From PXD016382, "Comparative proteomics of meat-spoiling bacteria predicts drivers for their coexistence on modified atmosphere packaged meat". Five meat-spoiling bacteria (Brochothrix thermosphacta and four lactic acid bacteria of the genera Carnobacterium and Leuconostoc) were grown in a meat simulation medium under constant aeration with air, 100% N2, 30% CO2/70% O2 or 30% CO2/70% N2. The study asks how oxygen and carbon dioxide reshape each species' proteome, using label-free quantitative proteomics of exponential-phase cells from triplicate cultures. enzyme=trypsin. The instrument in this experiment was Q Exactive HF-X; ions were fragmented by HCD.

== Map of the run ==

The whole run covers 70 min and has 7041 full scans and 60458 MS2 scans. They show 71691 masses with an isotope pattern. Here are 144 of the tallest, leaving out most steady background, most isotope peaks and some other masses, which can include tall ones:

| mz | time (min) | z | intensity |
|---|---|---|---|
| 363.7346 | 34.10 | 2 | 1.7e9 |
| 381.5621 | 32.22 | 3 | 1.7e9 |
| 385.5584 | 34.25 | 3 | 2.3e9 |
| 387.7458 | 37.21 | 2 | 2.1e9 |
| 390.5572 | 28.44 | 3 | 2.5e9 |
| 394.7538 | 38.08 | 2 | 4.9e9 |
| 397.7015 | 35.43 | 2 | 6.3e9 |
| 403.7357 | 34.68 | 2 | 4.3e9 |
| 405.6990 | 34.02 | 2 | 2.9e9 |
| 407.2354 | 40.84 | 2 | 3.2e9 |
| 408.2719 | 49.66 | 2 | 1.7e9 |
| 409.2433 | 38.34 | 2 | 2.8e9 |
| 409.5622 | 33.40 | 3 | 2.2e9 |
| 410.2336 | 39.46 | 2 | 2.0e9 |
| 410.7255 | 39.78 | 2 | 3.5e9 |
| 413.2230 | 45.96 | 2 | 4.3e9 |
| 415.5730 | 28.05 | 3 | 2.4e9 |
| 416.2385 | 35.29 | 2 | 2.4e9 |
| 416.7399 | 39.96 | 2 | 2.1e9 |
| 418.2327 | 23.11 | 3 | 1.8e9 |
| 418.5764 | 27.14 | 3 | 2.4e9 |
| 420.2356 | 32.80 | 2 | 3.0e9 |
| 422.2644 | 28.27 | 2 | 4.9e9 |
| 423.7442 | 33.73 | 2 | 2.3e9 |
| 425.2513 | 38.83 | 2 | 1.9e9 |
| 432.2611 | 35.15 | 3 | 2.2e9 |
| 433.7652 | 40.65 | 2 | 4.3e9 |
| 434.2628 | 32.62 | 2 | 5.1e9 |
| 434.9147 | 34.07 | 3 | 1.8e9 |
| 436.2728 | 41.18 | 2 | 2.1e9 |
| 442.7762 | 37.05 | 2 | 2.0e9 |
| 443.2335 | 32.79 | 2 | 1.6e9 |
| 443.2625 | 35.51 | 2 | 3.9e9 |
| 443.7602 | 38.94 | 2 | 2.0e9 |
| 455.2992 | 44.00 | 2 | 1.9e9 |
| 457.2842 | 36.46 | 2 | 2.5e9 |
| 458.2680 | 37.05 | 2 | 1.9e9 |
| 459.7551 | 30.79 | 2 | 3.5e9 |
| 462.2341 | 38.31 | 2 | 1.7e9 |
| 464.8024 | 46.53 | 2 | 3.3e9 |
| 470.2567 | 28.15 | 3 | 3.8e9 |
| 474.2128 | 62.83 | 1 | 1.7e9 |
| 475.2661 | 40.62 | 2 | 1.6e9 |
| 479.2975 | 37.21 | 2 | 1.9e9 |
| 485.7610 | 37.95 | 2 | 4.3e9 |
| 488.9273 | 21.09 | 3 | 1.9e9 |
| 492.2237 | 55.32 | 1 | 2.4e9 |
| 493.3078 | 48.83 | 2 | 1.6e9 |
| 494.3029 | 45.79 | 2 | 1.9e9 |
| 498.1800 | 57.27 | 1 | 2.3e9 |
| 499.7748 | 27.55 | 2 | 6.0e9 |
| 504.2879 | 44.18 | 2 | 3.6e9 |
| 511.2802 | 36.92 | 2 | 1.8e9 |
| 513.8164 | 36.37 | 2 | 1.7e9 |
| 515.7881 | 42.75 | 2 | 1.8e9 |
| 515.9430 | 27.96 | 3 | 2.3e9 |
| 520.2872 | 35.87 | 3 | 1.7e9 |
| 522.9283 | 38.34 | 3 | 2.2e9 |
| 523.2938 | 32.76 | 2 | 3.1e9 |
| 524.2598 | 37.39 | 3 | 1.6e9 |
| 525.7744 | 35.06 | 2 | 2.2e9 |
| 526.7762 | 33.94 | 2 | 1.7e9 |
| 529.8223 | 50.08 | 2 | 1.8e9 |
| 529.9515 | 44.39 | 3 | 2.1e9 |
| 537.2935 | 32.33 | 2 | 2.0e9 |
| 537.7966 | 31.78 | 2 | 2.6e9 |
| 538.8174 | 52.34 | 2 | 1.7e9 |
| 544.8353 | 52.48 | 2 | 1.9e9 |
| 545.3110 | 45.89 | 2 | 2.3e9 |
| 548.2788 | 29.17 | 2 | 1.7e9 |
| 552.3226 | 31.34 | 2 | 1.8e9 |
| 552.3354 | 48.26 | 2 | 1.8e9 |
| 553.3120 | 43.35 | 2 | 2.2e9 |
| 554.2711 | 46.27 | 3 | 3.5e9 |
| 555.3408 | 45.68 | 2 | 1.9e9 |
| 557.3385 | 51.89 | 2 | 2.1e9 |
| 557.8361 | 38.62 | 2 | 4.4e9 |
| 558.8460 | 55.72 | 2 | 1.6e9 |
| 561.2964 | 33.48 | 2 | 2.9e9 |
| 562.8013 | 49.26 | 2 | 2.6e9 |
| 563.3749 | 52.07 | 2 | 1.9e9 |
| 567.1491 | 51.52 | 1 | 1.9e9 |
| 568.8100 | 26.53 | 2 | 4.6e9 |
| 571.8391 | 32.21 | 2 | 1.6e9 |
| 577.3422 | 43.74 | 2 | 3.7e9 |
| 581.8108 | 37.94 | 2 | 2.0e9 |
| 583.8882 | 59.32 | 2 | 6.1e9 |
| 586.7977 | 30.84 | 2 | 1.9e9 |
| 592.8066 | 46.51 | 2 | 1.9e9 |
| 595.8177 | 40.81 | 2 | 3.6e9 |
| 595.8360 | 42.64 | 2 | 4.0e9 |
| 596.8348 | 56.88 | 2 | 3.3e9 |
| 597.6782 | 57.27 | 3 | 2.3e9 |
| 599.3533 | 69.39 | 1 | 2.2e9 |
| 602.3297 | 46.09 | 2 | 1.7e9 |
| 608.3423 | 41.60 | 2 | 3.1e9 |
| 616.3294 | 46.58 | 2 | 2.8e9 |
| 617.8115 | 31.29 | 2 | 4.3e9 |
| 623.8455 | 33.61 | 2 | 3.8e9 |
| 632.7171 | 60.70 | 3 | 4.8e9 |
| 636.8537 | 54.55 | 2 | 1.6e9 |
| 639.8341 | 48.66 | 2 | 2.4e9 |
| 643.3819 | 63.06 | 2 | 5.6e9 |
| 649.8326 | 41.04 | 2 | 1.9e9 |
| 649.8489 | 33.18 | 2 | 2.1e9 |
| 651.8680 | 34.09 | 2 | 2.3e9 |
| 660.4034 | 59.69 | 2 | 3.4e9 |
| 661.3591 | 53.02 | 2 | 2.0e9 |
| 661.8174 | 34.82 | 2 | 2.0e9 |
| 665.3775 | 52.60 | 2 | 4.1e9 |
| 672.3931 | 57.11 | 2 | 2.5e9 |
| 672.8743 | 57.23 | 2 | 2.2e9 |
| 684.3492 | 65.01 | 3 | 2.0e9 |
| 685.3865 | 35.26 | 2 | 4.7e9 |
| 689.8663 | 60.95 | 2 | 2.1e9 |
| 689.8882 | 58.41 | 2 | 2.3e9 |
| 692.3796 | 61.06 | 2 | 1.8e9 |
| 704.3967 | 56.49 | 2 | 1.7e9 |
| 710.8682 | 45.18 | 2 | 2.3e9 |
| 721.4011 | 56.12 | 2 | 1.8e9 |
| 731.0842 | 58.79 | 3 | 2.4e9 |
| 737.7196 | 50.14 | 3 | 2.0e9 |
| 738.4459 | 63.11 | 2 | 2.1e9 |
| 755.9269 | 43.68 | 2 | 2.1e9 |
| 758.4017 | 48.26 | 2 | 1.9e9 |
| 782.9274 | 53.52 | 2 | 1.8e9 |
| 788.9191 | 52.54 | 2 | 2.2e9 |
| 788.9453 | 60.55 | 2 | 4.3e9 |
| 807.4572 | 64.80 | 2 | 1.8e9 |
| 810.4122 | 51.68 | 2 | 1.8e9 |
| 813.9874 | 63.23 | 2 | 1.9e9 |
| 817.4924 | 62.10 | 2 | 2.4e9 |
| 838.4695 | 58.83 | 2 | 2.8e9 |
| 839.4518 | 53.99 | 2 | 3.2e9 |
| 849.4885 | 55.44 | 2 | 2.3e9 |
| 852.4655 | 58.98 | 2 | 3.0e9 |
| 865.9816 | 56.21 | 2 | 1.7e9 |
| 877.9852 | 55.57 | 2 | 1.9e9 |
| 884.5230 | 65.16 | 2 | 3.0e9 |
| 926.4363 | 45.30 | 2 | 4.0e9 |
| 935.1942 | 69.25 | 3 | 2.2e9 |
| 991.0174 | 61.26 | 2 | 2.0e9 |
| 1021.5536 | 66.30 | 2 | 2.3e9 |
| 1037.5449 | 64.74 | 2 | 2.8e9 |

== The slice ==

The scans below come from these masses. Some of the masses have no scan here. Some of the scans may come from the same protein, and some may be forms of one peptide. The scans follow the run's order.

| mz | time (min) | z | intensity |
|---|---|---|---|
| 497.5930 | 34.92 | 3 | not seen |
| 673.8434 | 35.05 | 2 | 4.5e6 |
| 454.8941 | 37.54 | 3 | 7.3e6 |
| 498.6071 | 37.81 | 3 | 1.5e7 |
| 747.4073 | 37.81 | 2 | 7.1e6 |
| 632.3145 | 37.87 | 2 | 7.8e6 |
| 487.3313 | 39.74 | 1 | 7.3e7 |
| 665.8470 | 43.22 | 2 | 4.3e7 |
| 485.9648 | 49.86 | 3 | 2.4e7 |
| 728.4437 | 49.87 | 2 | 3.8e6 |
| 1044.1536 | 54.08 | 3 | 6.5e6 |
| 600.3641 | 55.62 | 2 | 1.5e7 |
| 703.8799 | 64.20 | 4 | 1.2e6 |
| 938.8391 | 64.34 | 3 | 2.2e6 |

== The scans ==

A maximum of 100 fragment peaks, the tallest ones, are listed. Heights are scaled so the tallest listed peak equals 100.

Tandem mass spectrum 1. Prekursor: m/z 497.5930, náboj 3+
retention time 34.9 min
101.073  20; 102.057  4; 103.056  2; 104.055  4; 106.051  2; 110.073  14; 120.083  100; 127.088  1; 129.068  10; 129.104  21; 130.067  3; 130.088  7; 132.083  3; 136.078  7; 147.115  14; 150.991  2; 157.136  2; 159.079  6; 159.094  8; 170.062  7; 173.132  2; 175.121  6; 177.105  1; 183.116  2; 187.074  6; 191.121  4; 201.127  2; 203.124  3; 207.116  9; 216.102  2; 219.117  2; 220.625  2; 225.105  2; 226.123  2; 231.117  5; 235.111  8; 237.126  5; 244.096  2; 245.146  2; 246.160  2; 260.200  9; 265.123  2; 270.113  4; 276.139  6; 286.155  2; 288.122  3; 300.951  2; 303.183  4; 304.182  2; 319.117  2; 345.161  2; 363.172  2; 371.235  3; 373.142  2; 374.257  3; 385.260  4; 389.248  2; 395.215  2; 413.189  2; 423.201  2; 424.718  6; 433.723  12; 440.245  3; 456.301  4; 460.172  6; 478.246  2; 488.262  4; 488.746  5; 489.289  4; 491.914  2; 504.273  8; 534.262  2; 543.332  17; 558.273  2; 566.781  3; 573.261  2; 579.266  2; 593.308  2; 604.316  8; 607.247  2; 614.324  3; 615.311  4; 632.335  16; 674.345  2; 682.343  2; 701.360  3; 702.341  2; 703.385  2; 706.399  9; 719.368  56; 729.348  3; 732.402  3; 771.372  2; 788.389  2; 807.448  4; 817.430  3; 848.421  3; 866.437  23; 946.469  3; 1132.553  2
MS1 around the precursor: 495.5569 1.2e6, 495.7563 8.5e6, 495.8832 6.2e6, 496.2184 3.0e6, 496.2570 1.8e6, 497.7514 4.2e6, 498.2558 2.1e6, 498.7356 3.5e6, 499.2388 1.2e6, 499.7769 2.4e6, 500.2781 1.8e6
Best candidate: KMVWENVDDKAR
Probability correct: 0.90
Ions assigned: [(102.057, "imm(E)"), (104.055, "imm(M)"), (159.094, "imm(W)"), (175.121, "y1"), (245.146, "y4(2+)"), (246.160, "y2"), (374.257, "y3"), (489.289, "y4"), (491.914, "precursor-17(3+)"), (558.273, "y9-17(2+)"), (566.781, "y9(2+)"), (604.316, "y5"), (674.345, "b5"), (703.385, "y6"), (788.389, "b6"), (817.430, "y7"), (946.469, "y8"), (1132.553, "y9")]
Likely co-fragmented peptide: GAFSQDEIK (2+), giving b2 129.068, y1 147.115, y2 260.200, b3 276.139, b4 363.172, y3 389.248, y4 504.273, y5 632.335, y6 719.368, y7 866.437

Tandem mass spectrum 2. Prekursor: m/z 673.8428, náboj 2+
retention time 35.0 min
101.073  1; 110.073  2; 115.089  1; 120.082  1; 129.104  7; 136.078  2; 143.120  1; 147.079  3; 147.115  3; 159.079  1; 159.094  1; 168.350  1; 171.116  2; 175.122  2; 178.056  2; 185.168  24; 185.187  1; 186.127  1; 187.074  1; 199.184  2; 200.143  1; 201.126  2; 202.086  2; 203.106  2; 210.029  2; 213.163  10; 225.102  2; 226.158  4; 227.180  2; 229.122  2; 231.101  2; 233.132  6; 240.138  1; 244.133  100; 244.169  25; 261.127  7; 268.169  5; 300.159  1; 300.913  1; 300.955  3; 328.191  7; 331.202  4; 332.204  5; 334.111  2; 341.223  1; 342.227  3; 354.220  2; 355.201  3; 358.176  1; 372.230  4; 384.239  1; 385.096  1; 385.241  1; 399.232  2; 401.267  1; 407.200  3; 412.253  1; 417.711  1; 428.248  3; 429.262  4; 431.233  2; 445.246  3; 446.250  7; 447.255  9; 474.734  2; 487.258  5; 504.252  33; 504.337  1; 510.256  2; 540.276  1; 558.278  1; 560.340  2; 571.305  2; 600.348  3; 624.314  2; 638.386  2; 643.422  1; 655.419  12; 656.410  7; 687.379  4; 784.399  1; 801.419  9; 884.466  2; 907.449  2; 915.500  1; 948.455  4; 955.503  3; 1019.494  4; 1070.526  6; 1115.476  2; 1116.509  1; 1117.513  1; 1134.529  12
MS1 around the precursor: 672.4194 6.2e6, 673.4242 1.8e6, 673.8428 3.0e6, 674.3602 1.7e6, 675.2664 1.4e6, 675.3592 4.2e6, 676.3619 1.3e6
Best candidate: VLDAM(+15.99)NSLDQPK
Probability correct: 0.99
Ions assigned: [(101.073, "imm(Q)"), (129.104, "y1-18"), (147.115, "y1"), (185.168, "a2"), (213.163, "b2"), (226.158, "y2-18"), (244.169, "y2"), (300.159, "internal-LDA"), (328.191, "b3"), (334.111, "internal-DAM(+15.99)"), (354.220, "y3-18"), (355.201, "y3-17"), (372.230, "y3"), (399.232, "b4"), (474.734, "y8(2+)"), (487.258, "y4"), (510.256, "y9(2+)"), (600.348, "y5"), (624.314, "y11(2+)"), (687.379, "y6"), (784.399, "y7-17"), (801.419, "y7"), (884.466, "y8-64"), (948.455, "y8"), (955.503, "y9-64"), (1019.494, "y9"), (1070.526, "y10-64"), (1116.509, "y10-18"), (1117.513, "y10-17"), (1134.529, "y10")]

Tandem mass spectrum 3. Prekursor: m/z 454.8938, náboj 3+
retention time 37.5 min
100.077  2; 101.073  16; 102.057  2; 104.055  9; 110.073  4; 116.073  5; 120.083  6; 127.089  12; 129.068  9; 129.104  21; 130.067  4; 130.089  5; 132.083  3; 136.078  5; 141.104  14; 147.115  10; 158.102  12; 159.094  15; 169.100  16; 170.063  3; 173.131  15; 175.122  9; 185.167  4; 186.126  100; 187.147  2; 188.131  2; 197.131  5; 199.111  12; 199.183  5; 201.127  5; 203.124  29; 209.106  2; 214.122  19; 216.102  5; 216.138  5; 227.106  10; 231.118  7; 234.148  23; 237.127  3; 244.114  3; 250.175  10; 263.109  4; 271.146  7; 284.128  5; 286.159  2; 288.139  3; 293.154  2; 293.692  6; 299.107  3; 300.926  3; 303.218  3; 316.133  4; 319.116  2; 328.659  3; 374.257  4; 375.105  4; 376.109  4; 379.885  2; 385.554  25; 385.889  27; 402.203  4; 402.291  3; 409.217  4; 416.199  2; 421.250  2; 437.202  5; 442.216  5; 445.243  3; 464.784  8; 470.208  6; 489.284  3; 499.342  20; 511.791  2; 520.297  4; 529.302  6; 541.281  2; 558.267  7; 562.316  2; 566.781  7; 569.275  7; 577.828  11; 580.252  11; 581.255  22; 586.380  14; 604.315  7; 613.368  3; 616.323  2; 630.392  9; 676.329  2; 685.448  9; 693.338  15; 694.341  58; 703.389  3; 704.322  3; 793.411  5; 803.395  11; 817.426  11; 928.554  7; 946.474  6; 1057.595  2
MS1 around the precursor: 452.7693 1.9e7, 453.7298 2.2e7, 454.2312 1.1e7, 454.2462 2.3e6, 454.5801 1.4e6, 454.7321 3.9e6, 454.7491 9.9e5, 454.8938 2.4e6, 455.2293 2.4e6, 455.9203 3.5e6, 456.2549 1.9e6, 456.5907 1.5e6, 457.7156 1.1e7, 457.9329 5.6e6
Against scan 1, the neutral mass is about 128.10 Da lighter. Recurring here: scan 1's y1, y3, y4, y5, y6, y7, y8 and y9(2+).
Best candidate: MVWENVDDKAR
Probability correct: 0.90
Ions assigned: [(102.057, "imm(E)"), (104.055, "imm(M)"), (159.094, "imm(W)"), (175.122, "y1"), (203.124, "a2"), (231.118, "b2"), (374.257, "y3"), (409.217, "y7(2+)"), (489.284, "y4"), (558.267, "y9-17(2+)"), (566.781, "y9(2+)"), (604.315, "y5"), (616.323, "y10(2+)"), (703.389, "y6"), (817.426, "y7"), (946.474, "y8")]

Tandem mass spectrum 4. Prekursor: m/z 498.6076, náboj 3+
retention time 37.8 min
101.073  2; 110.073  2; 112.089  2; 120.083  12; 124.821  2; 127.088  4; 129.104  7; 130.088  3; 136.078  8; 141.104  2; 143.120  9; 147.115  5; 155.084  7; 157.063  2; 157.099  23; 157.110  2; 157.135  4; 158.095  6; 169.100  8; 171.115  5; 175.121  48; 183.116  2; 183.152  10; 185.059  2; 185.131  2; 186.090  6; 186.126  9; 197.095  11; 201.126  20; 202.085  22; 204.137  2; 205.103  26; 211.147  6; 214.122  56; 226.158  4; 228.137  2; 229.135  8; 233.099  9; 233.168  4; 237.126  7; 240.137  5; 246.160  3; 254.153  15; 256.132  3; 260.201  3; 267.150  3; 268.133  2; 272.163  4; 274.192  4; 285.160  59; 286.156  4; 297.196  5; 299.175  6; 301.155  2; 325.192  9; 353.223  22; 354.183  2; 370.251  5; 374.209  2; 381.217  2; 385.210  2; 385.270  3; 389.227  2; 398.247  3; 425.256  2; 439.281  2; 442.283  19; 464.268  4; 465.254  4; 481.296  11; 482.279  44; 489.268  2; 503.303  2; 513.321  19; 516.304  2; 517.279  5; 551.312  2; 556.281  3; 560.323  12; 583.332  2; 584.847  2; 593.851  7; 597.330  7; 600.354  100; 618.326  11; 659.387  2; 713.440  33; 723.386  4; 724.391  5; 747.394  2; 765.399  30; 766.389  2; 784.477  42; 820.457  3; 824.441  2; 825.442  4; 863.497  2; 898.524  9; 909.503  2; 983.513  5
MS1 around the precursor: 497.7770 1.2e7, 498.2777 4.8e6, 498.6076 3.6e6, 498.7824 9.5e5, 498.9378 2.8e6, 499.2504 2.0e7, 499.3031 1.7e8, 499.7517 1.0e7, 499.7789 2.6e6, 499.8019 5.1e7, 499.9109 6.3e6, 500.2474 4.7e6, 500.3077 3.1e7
Best candidate: SNVPLYSDEKLTK
Probability correct: 0.90
Ions assigned: [(129.104, "y1-18"), (130.088, "y1-17"), (136.078, "imm(Y)"), (147.115, "y1"), (185.059, "b2-17"), (202.085, "b2"), (301.155, "b3"), (597.330, "y10(2+)"), (820.457, "y7"), (983.513, "y8")]

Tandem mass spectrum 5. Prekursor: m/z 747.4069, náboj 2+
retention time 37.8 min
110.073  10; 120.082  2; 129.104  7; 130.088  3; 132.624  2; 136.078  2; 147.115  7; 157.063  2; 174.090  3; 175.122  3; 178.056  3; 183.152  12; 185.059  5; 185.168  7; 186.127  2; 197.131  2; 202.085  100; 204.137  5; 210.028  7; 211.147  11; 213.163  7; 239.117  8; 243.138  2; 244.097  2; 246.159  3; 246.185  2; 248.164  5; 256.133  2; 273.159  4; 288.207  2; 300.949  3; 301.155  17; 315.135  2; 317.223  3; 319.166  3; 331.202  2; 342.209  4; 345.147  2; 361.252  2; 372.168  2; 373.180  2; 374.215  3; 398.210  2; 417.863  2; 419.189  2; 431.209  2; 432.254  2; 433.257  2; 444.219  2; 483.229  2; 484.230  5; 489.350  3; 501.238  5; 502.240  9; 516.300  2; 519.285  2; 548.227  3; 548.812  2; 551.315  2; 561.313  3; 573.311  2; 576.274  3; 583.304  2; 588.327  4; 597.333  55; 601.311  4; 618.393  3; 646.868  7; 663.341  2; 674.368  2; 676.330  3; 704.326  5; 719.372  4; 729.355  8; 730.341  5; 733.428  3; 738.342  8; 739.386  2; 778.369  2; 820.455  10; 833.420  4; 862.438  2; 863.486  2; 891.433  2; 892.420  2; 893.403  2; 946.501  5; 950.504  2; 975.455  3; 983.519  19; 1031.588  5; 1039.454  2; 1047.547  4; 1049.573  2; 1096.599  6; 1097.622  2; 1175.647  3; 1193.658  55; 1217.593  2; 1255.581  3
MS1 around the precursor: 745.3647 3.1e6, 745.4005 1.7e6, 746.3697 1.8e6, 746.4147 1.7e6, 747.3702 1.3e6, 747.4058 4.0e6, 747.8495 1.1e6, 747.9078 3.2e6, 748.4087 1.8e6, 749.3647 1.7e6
Same neutral mass as scan 4, in a different charge state and at about the same time. Recurring here: scan 4's b2, b3, y1, y7, y8 and y10(2+).
Best candidate: SNVPLYSDEKLTK
Probability correct: 0.99
Ions assigned: [(129.104, "y1-18"), (130.088, "y1-17"), (136.078, "imm(Y)"), (147.115, "y1"), (174.090, "a2"), (183.152, "internal-PL-28"), (185.059, "b2-17"), (197.131, "internal-VP"), (202.085, "b2"), (211.147, "internal-PL"), (248.164, "y2"), (273.159, "a3"), (301.155, "b3"), (361.252, "y3"), (373.180, "internal-DEK"), (374.215, "internal-PLY"), (398.210, "b4"), (489.350, "y4"), (548.812, "y9(2+)"), (576.274, "internal-PLYSD"), (588.327, "y10-18(2+)"), (597.333, "y10(2+)"), (618.393, "y5"), (646.868, "y11(2+)"), (820.455, "y7"), (983.519, "y8"), (1096.599, "y9"), (1175.647, "y10-18"), (1193.658, "y10")]

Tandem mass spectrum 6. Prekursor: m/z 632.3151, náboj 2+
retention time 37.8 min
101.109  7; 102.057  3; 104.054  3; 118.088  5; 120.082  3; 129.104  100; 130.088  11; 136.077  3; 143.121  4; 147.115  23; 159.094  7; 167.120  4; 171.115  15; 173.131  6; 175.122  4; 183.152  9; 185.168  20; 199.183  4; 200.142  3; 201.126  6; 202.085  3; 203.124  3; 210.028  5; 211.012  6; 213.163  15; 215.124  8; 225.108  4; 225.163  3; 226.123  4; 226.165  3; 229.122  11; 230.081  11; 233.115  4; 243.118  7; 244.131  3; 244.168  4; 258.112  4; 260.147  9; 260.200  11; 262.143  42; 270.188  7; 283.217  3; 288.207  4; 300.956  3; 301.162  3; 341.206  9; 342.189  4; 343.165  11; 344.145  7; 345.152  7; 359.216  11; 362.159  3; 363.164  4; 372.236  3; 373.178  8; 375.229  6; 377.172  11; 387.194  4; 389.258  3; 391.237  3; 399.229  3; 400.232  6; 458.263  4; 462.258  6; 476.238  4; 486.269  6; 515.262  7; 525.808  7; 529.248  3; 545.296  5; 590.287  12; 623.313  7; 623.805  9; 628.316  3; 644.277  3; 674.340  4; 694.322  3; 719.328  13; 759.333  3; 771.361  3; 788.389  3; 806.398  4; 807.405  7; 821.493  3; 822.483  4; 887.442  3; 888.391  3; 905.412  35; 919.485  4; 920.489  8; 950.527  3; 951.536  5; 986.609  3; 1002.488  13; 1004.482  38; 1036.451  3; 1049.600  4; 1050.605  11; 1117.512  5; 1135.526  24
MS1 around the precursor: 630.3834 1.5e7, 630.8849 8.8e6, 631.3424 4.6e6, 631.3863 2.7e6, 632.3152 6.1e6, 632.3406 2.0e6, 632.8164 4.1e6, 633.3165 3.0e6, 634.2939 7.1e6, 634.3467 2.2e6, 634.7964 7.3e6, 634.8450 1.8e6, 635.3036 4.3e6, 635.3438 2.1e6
Relative to scan 1, the neutral mass is about 227.14 Da lighter. Shared peaks include scan 1's b5 and b6. Shifted by that mass: that scan's y3 to 147.115 (y1 here), y4 to 262.143 (y2 here), y5 to 377.172 (y3 here), y6 to 476.238 (y4 here), y7 to 590.287 (y5 here).
Best candidate: KMVWENVDDK
Probability correct: 0.99
Ions assigned: [(101.109, "a1"), (102.057, "imm(E)"), (104.054, "imm(M)"), (129.104, "y1-18"), (130.088, "y1-17"), (147.115, "y1"), (159.094, "imm(W)"), (243.118, "b2-17"), (244.131, "y2-18"), (260.147, "b2"), (262.143, "y2"), (341.206, "b3-18"), (342.189, "b3-17"), (343.165, "internal-ENV"), (359.216, "b3"), (377.172, "y3"), (476.238, "y4"), (529.248, "internal-VWEN"), (545.296, "b4"), (590.287, "y5"), (623.313, "precursor-18(2+)"), (623.805, "precursor-17(2+)"), (674.340, "b5"), (719.328, "y6"), (771.361, "b6-17"), (788.389, "b6"), (888.391, "y7-17"), (905.412, "y7"), (1002.488, "b8"), (1004.482, "y8"), (1117.512, "b9"), (1135.526, "y9")]

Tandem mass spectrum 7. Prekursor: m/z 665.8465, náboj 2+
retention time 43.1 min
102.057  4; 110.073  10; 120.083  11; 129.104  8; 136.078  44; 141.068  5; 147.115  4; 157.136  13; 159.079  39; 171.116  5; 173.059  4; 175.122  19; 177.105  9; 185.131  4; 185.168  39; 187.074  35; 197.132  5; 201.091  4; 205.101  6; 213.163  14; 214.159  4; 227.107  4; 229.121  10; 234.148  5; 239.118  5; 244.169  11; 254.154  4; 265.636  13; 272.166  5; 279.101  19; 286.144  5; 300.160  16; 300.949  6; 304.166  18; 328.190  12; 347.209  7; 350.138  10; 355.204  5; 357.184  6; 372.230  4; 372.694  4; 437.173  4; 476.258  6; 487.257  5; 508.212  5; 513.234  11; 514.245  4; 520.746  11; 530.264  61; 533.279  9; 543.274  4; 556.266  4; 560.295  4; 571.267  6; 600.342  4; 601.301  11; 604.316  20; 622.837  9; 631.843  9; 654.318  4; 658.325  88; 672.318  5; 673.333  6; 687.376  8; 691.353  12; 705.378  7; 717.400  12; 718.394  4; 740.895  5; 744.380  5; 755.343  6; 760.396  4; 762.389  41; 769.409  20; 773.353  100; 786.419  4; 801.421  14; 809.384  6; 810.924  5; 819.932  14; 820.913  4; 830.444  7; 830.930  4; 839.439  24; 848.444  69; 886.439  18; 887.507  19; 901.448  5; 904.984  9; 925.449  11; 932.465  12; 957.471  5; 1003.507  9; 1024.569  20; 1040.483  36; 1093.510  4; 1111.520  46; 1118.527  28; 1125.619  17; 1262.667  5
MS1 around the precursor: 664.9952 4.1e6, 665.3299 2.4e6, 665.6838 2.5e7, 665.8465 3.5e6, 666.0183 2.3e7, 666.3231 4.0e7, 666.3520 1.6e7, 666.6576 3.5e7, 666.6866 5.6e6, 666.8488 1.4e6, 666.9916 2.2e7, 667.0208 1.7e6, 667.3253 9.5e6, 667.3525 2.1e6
Relative to scan 2, this peptide measures about 15.99 Da lighter. Shared peaks include scan 2's b3, y1, y2, y3, y4, y5, y6 and y7. Moved by the same mass: scan 2's y8 to 932.465, y9 to 1003.507, y10 to 1118.527.
Best candidate: VLDAMNSLDQPK
Probability correct: 0.99
Ions assigned: [(129.104, "y1-18"), (147.115, "y1"), (185.168, "a2"), (213.163, "b2"), (244.169, "y2"), (328.190, "b3"), (355.204, "y3-17"), (372.230, "y3"), (487.257, "y4"), (530.264, "b5"), (600.342, "y5"), (687.376, "y6"), (801.421, "y7"), (932.465, "y8"), (1003.507, "y9"), (1118.527, "y10")]
Likely co-fragmented peptide: KGFAEASAYDAIDGAPEER (3+), giving y1 175.122, y2 304.166, b5 533.279, y5 601.301, b6 604.316, y6 658.325, b7 691.353, b8 762.389, y7 773.353, y8 886.439, b9 925.449, y9 957.471, b10 1040.483, b11 1111.520

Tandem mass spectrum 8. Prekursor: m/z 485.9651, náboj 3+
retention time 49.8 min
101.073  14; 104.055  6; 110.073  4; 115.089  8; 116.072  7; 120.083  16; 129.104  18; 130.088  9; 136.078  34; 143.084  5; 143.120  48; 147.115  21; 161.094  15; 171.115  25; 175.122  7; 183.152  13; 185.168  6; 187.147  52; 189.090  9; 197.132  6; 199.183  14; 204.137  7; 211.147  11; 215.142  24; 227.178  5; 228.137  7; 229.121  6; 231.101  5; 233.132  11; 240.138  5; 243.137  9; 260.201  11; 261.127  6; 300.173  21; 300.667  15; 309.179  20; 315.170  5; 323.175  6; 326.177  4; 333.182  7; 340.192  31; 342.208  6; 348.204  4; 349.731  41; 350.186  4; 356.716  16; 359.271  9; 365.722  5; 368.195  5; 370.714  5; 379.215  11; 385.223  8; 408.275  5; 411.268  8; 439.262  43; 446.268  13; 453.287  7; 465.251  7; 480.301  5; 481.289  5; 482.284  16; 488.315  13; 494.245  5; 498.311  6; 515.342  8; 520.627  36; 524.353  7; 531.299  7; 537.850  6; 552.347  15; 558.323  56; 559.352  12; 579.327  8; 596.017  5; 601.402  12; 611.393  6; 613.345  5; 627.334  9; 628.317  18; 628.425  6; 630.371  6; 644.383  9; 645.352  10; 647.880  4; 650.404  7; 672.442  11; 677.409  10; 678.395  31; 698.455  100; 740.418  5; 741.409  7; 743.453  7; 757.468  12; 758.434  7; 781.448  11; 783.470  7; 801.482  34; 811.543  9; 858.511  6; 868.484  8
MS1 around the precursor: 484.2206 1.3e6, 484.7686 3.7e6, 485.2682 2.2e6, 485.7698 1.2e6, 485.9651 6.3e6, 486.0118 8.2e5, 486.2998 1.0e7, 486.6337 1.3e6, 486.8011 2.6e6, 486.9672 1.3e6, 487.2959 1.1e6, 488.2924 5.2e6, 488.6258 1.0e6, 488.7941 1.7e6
Best candidate: QKQPYLPLEVIK
Probability correct: 0.99
Ions assigned: [(101.073, "a1"), (120.083, "b2-18(2+)"), (129.104, "y1-18"), (130.088, "y1-17"), (136.078, "imm(Y)"), (147.115, "y1"), (233.132, "b4-17(2+)"), (240.138, "b2-17"), (260.201, "y2"), (323.175, "b5(2+)"), (340.192, "internal-PLE"), (342.208, "internal-LEV"), (349.731, "y6(2+)"), (359.271, "y3"), (368.195, "b3-17"), (370.714, "b6-18(2+)"), (385.223, "b3"), (439.262, "internal-PLEV"), (465.251, "b4-17"), (482.284, "b4"), (488.315, "y4"), (552.347, "internal-PLEVI"), (601.402, "y5"), (627.334, "b5-18"), (628.317, "b5-17"), (645.352, "b5"), (698.455, "y6"), (740.418, "b6-18"), (741.409, "b6-17"), (758.434, "b6"), (811.543, "y7")]
Likely co-fragmented peptide: AVELLLEGK (2+), giving b2 171.115, y2 204.137, y3 333.182, y4 446.268, y5 559.352, y6 672.442, y7 801.482

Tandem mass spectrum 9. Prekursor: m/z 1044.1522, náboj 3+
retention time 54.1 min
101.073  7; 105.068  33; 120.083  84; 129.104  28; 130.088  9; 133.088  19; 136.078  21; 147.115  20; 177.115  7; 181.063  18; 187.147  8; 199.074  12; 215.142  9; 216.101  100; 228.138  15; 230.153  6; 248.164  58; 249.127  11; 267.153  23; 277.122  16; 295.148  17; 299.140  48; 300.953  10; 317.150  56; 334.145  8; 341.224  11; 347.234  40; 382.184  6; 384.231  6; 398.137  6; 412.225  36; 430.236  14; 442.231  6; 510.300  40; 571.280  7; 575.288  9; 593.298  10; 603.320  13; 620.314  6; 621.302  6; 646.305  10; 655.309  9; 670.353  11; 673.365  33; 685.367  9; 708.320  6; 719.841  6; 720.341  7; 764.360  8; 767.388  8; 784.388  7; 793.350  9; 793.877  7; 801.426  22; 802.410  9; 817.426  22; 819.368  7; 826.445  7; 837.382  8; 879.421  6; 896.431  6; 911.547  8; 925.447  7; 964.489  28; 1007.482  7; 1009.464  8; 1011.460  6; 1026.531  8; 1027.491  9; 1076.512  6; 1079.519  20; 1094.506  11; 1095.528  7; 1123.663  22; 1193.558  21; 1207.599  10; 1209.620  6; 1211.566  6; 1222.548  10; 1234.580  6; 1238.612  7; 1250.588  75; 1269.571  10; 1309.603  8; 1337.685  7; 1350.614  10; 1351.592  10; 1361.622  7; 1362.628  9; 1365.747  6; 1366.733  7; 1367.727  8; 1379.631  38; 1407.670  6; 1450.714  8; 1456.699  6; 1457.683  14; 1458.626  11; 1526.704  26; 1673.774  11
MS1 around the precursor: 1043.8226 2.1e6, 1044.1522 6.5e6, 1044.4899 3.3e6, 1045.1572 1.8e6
Best candidate: SQTLYDEKEQSFFFEGNDYQYYVTK selected as M+1
Probability correct: 0.99
Ions assigned: [(101.073, "imm(Q)"), (120.083, "imm(F)"), (129.104, "y1-18"), (130.088, "y1-17"), (136.078, "imm(Y)"), (147.115, "y1"), (187.147, "internal-TL-28"), (199.074, "b2-17"), (215.142, "internal-TL"), (216.101, "b2"), (230.153, "y2-18"), (248.164, "y2"), (249.127, "internal-FE-28"), (267.153, "internal-FF-28"), (277.122, "internal-FE"), (295.148, "internal-FF"), (299.140, "b3-18"), (317.150, "b3"), (334.145, "internal-FEG"), (347.234, "y3"), (382.184, "internal-SFF"), (412.225, "b4-18"), (430.236, "b4"), (510.300, "y4"), (575.288, "b5-18"), (593.298, "b5"), (646.305, "b11-18(2+)"), (655.309, "b11(2+)"), (673.365, "y5"), (719.841, "b12-18(2+)"), (720.341, "b12-18(2+) isotope"), (801.426, "y6"), (819.368, "b7-18"), (837.382, "y13(2+)"), (964.489, "y7"), (1009.464, "y16-18(2+)"), (1076.512, "b9-18"), (1079.519, "y8"), (1094.506, "b9"), (1193.558, "y9"), (1211.566, "y19(2+)"), (1250.588, "y10"), (1309.603, "b11"), (1350.614, "y21(2+)"), (1361.622, "y11-18"), (1362.628, "y11-18 isotope"), (1379.631, "y11"), (1457.683, "y23(2+)"), (1526.704, "y12"), (1673.774, "y13")]

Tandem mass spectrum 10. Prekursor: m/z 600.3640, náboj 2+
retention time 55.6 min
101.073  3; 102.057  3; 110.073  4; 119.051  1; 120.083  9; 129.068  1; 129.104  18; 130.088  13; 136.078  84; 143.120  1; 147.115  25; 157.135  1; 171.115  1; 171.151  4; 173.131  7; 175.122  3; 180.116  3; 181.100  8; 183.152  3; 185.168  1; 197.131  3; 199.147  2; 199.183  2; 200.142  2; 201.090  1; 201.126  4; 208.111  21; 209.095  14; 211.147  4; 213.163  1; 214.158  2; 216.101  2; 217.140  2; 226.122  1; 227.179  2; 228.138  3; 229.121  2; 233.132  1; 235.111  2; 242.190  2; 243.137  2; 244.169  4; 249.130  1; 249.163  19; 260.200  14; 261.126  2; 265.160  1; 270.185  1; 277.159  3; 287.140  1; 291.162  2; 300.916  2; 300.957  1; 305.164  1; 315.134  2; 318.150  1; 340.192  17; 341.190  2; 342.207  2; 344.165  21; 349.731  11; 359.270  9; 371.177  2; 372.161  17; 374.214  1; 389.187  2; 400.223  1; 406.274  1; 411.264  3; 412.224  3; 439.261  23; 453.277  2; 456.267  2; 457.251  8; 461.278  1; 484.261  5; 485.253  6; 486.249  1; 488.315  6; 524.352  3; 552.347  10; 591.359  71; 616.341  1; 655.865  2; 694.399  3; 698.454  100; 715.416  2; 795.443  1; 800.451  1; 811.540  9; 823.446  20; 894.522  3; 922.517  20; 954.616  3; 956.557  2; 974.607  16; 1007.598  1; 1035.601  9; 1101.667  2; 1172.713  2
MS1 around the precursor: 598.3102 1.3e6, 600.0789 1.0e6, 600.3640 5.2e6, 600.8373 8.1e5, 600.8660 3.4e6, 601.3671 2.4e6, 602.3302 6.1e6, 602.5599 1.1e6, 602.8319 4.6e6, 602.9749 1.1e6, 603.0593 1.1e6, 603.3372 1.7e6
Relative to scan 8, this peptide measures about 256.16 Da lighter. Shared peaks include scan 8's y1, y2, y3, y4, y6, y6(2+) and y7. Shifted by that mass: scan 8's b4 to 226.122 (b2 here), b5 to 389.187 (b3 here).
Best candidate: QPYLPLEVIK
Probability correct: 0.99
Ions assigned: [(101.073, "a1"), (102.057, "imm(E)"), (129.104, "y1-18"), (130.088, "y1-17"), (136.078, "imm(Y)"), (147.115, "y1"), (183.152, "internal-LP-28"), (185.168, "internal-VI-28"), (201.126, "internal-EV-28"), (208.111, "b2-18"), (209.095, "b2-17"), (211.147, "internal-LP"), (213.163, "internal-VI"), (226.122, "b2"), (229.121, "internal-EV"), (233.132, "internal-PY-28"), (242.190, "y2-18"), (243.137, "internal-LE"), (249.163, "internal-YL-28"), (260.200, "y2"), (261.126, "internal-PY"), (277.159, "internal-YL"), (340.192, "internal-PLE"), (342.207, "internal-LEV"), (349.731, "y6(2+)"), (359.270, "y3"), (371.177, "b3-18"), (372.161, "b3-17"), (374.214, "internal-PYL"), (389.187, "b3"), (406.274, "y7(2+)"), (439.261, "internal-PLEV"), (453.277, "internal-LPLE"), (484.261, "b4-18"), (488.315, "y4"), (552.347, "internal-PLEVI"), (591.359, "precursor-18(2+)"), (694.399, "b6-18"), (698.454, "y6"), (811.540, "y7"), (823.446, "b7-18"), (922.517, "b8-18"), (974.607, "y8"), (1035.601, "b9-18")]

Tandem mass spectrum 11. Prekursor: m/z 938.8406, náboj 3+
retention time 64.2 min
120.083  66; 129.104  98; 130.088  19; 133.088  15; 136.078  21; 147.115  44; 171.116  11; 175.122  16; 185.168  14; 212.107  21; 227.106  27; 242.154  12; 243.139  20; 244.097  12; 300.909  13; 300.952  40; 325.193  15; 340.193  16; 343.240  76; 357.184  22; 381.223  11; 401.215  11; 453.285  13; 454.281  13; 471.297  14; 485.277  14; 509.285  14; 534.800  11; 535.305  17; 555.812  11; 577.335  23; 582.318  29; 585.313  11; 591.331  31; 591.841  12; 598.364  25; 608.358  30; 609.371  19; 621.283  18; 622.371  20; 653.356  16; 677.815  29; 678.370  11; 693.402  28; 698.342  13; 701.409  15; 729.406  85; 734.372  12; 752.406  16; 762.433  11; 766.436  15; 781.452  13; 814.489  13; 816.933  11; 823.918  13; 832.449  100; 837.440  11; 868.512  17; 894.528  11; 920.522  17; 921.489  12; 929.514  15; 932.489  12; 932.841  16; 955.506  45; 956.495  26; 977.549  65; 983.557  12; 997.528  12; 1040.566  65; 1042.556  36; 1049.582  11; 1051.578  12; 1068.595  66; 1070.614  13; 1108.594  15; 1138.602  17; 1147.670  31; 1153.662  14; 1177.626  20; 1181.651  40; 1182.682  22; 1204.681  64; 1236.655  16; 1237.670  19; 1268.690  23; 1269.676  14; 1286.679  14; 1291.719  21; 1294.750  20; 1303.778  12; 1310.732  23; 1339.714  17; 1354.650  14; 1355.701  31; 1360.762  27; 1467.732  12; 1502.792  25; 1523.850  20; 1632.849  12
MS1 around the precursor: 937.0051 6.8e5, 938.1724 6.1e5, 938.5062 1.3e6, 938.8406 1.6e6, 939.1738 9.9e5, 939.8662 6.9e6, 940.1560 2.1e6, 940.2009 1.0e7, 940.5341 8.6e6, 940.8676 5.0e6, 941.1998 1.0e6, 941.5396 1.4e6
Best candidate: KINELMPEIIEFSDLGDFIHQPVK selected as M+2
Probability correct: 0.99
Ions assigned: [(120.083, "imm(F)"), (129.104, "y1-18"), (130.088, "y1-17"), (147.115, "y1"), (243.139, "b4(2+)"), (325.193, "internal-QPV"), (340.193, "internal-PEI"), (343.240, "y3"), (357.184, "internal-INE"), (453.285, "y4-18"), (454.281, "y4-17"), (471.297, "y4"), (485.277, "b4"), (534.800, "b9(2+)"), (535.305, "b9(2+) isotope"), (577.335, "y10(2+)"), (582.318, "internal-PEIIE"), (591.331, "b10(2+)"), (598.364, "b5"), (608.358, "y5"), (678.370, "y12(2+)"), (701.409, "a6"), (729.406, "b6"), (868.512, "y7"), (929.514, "y16(2+)"), (932.489, "precursor-17(3+)"), (955.506, "b8"), (983.557, "y8"), (1040.566, "y9"), (1042.556, "y18(2+)"), (1051.578, "b9-17"), (1068.595, "b9"), (1153.662, "y10"), (1181.651, "b10"), (1268.690, "y11"), (1310.732, "b11"), (1355.701, "y12"), (1502.792, "y13")]

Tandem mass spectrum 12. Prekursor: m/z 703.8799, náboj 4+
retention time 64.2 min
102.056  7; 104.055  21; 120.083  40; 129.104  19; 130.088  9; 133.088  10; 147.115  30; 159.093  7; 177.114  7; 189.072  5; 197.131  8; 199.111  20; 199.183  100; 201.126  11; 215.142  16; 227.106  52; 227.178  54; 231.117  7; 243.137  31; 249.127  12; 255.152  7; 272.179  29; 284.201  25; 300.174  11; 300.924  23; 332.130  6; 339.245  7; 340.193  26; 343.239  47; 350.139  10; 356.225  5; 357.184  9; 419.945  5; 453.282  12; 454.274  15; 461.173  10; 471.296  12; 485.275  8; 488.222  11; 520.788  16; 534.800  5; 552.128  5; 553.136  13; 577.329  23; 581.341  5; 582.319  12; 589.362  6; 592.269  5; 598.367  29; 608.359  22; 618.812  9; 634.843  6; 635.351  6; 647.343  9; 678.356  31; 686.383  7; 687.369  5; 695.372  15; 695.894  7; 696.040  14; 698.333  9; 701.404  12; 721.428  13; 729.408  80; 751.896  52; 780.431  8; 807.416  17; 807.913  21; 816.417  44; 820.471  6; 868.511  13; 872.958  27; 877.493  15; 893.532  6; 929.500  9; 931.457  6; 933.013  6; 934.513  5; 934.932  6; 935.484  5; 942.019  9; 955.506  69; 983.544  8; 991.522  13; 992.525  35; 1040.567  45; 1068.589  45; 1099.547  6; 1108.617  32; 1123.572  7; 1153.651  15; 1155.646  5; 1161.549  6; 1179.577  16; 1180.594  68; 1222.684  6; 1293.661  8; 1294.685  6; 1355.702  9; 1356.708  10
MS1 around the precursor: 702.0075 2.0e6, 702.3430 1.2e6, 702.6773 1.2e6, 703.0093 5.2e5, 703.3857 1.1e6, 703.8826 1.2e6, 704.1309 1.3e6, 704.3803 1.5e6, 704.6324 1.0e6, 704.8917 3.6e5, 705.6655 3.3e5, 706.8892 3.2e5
Best candidate: KINELMPEIIEFSDLGDFIHQPVK
Probability correct: 0.99
Ions assigned: [(102.056, "imm(E)"), (104.055, "imm(M)"), (120.083, "imm(F)"), (129.104, "y1-18"), (130.088, "y1-17"), (147.115, "y1"), (197.131, "internal-PV"), (199.111, "internal-PE-28"), (199.183, "internal-II-28"), (215.142, "internal-EL-28"), (227.106, "internal-PE"), (227.178, "internal-II"), (243.137, "internal-EL"), (332.130, "internal-FSD-18"), (340.193, "internal-PEI"), (343.239, "y3"), (350.139, "internal-FSD"), (356.225, "internal-EII"), (357.184, "internal-INE"), (454.274, "y4-17"), (471.296, "y4"), (485.275, "b4"), (488.222, "internal-NELM"), (520.788, "y9(2+)"), (534.800, "b9(2+)"), (577.329, "y10(2+)"), (581.341, "b5-17"), (582.319, "internal-PEIIE"), (598.367, "b5"), (608.359, "y5"), (634.843, "y11(2+)"), (647.343, "b11-17(2+)"), (678.356, "y12(2+)"), (695.372, "y18(3+)"), (729.408, "b6"), (751.896, "y13(2+)"), (807.416, "y14-18(2+)"), (807.913, "y14-17(2+)"), (816.417, "y14(2+)"), (868.511, "y7"), (872.958, "y15(2+)"), (929.500, "y16(2+)"), (955.506, "b8"), (983.544, "y8"), (1040.567, "y9"), (1068.589, "b9"), (1099.547, "y19-17(2+)"), (1153.651, "y10"), (1355.702, "y12"), (1356.708, "y12 isotope")]

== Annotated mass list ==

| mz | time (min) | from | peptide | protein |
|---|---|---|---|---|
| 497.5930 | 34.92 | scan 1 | KMVWENVDDKAR | Teichoic acid ABC transporter ATP-binding protein (A0A1D2LZJ6) |
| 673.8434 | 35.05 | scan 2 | VLDAM(+15.99)NSLDQPK | Teichoic acid ABC transporter ATP-binding protein (A0A1D2LZJ6) |
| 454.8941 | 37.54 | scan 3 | MVWENVDDKAR | Teichoic acid ABC transporter ATP-binding protein (A0A1D2LZJ6) |
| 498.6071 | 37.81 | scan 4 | SNVPLYSDEKLTK | Teichoic acid ABC transporter ATP-binding protein (A0A1D2LZJ6) |
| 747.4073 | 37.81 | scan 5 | SNVPLYSDEKLTK | Teichoic acid ABC transporter ATP-binding protein (A0A1D2LZJ6) |
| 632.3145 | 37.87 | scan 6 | KMVWENVDDK | Teichoic acid ABC transporter ATP-binding protein (A0A1D2LZJ6) |
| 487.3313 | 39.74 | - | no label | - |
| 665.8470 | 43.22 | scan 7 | VLDAMNSLDQPK | Teichoic acid ABC transporter ATP-binding protein (A0A1D2LZJ6) |
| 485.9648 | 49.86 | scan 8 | QKQPYLPLEVIK | Teichoic acid ABC transporter ATP-binding protein (A0A1D2LZJ6) |
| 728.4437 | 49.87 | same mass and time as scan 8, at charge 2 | QKQPYLPLEVIK | Teichoic acid ABC transporter ATP-binding protein (A0A1D2LZJ6) |
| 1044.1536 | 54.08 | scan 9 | SQTLYDEKEQSFFFEGNDYQYYVTK selected as M+1 | Teichoic acid ABC transporter ATP-binding protein (A0A1D2LZJ6) |
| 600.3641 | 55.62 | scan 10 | QPYLPLEVIK | Teichoic acid ABC transporter ATP-binding protein (A0A1D2LZJ6) |
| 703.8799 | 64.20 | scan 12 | KINELMPEIIEFSDLGDFIHQPVK | Teichoic acid ABC transporter ATP-binding protein (A0A1D2LZJ6) |
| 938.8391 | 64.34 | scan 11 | KINELMPEIIEFSDLGDFIHQPVK selected as M+2 | Teichoic acid ABC transporter ATP-binding protein (A0A1D2LZJ6) |

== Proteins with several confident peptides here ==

- Scans 1, 2, 3, 4, 5, 6, 7, 8, 9, 10, 11 and 12: 9 peptides of Teichoic acid ABC transporter ATP-binding protein (CNY62_01045, A0A1D2LZJ6). These scans cover residues 119-142, 260-271, 341-352, 356-368, 449-460 and 502-526 of its 534 residues.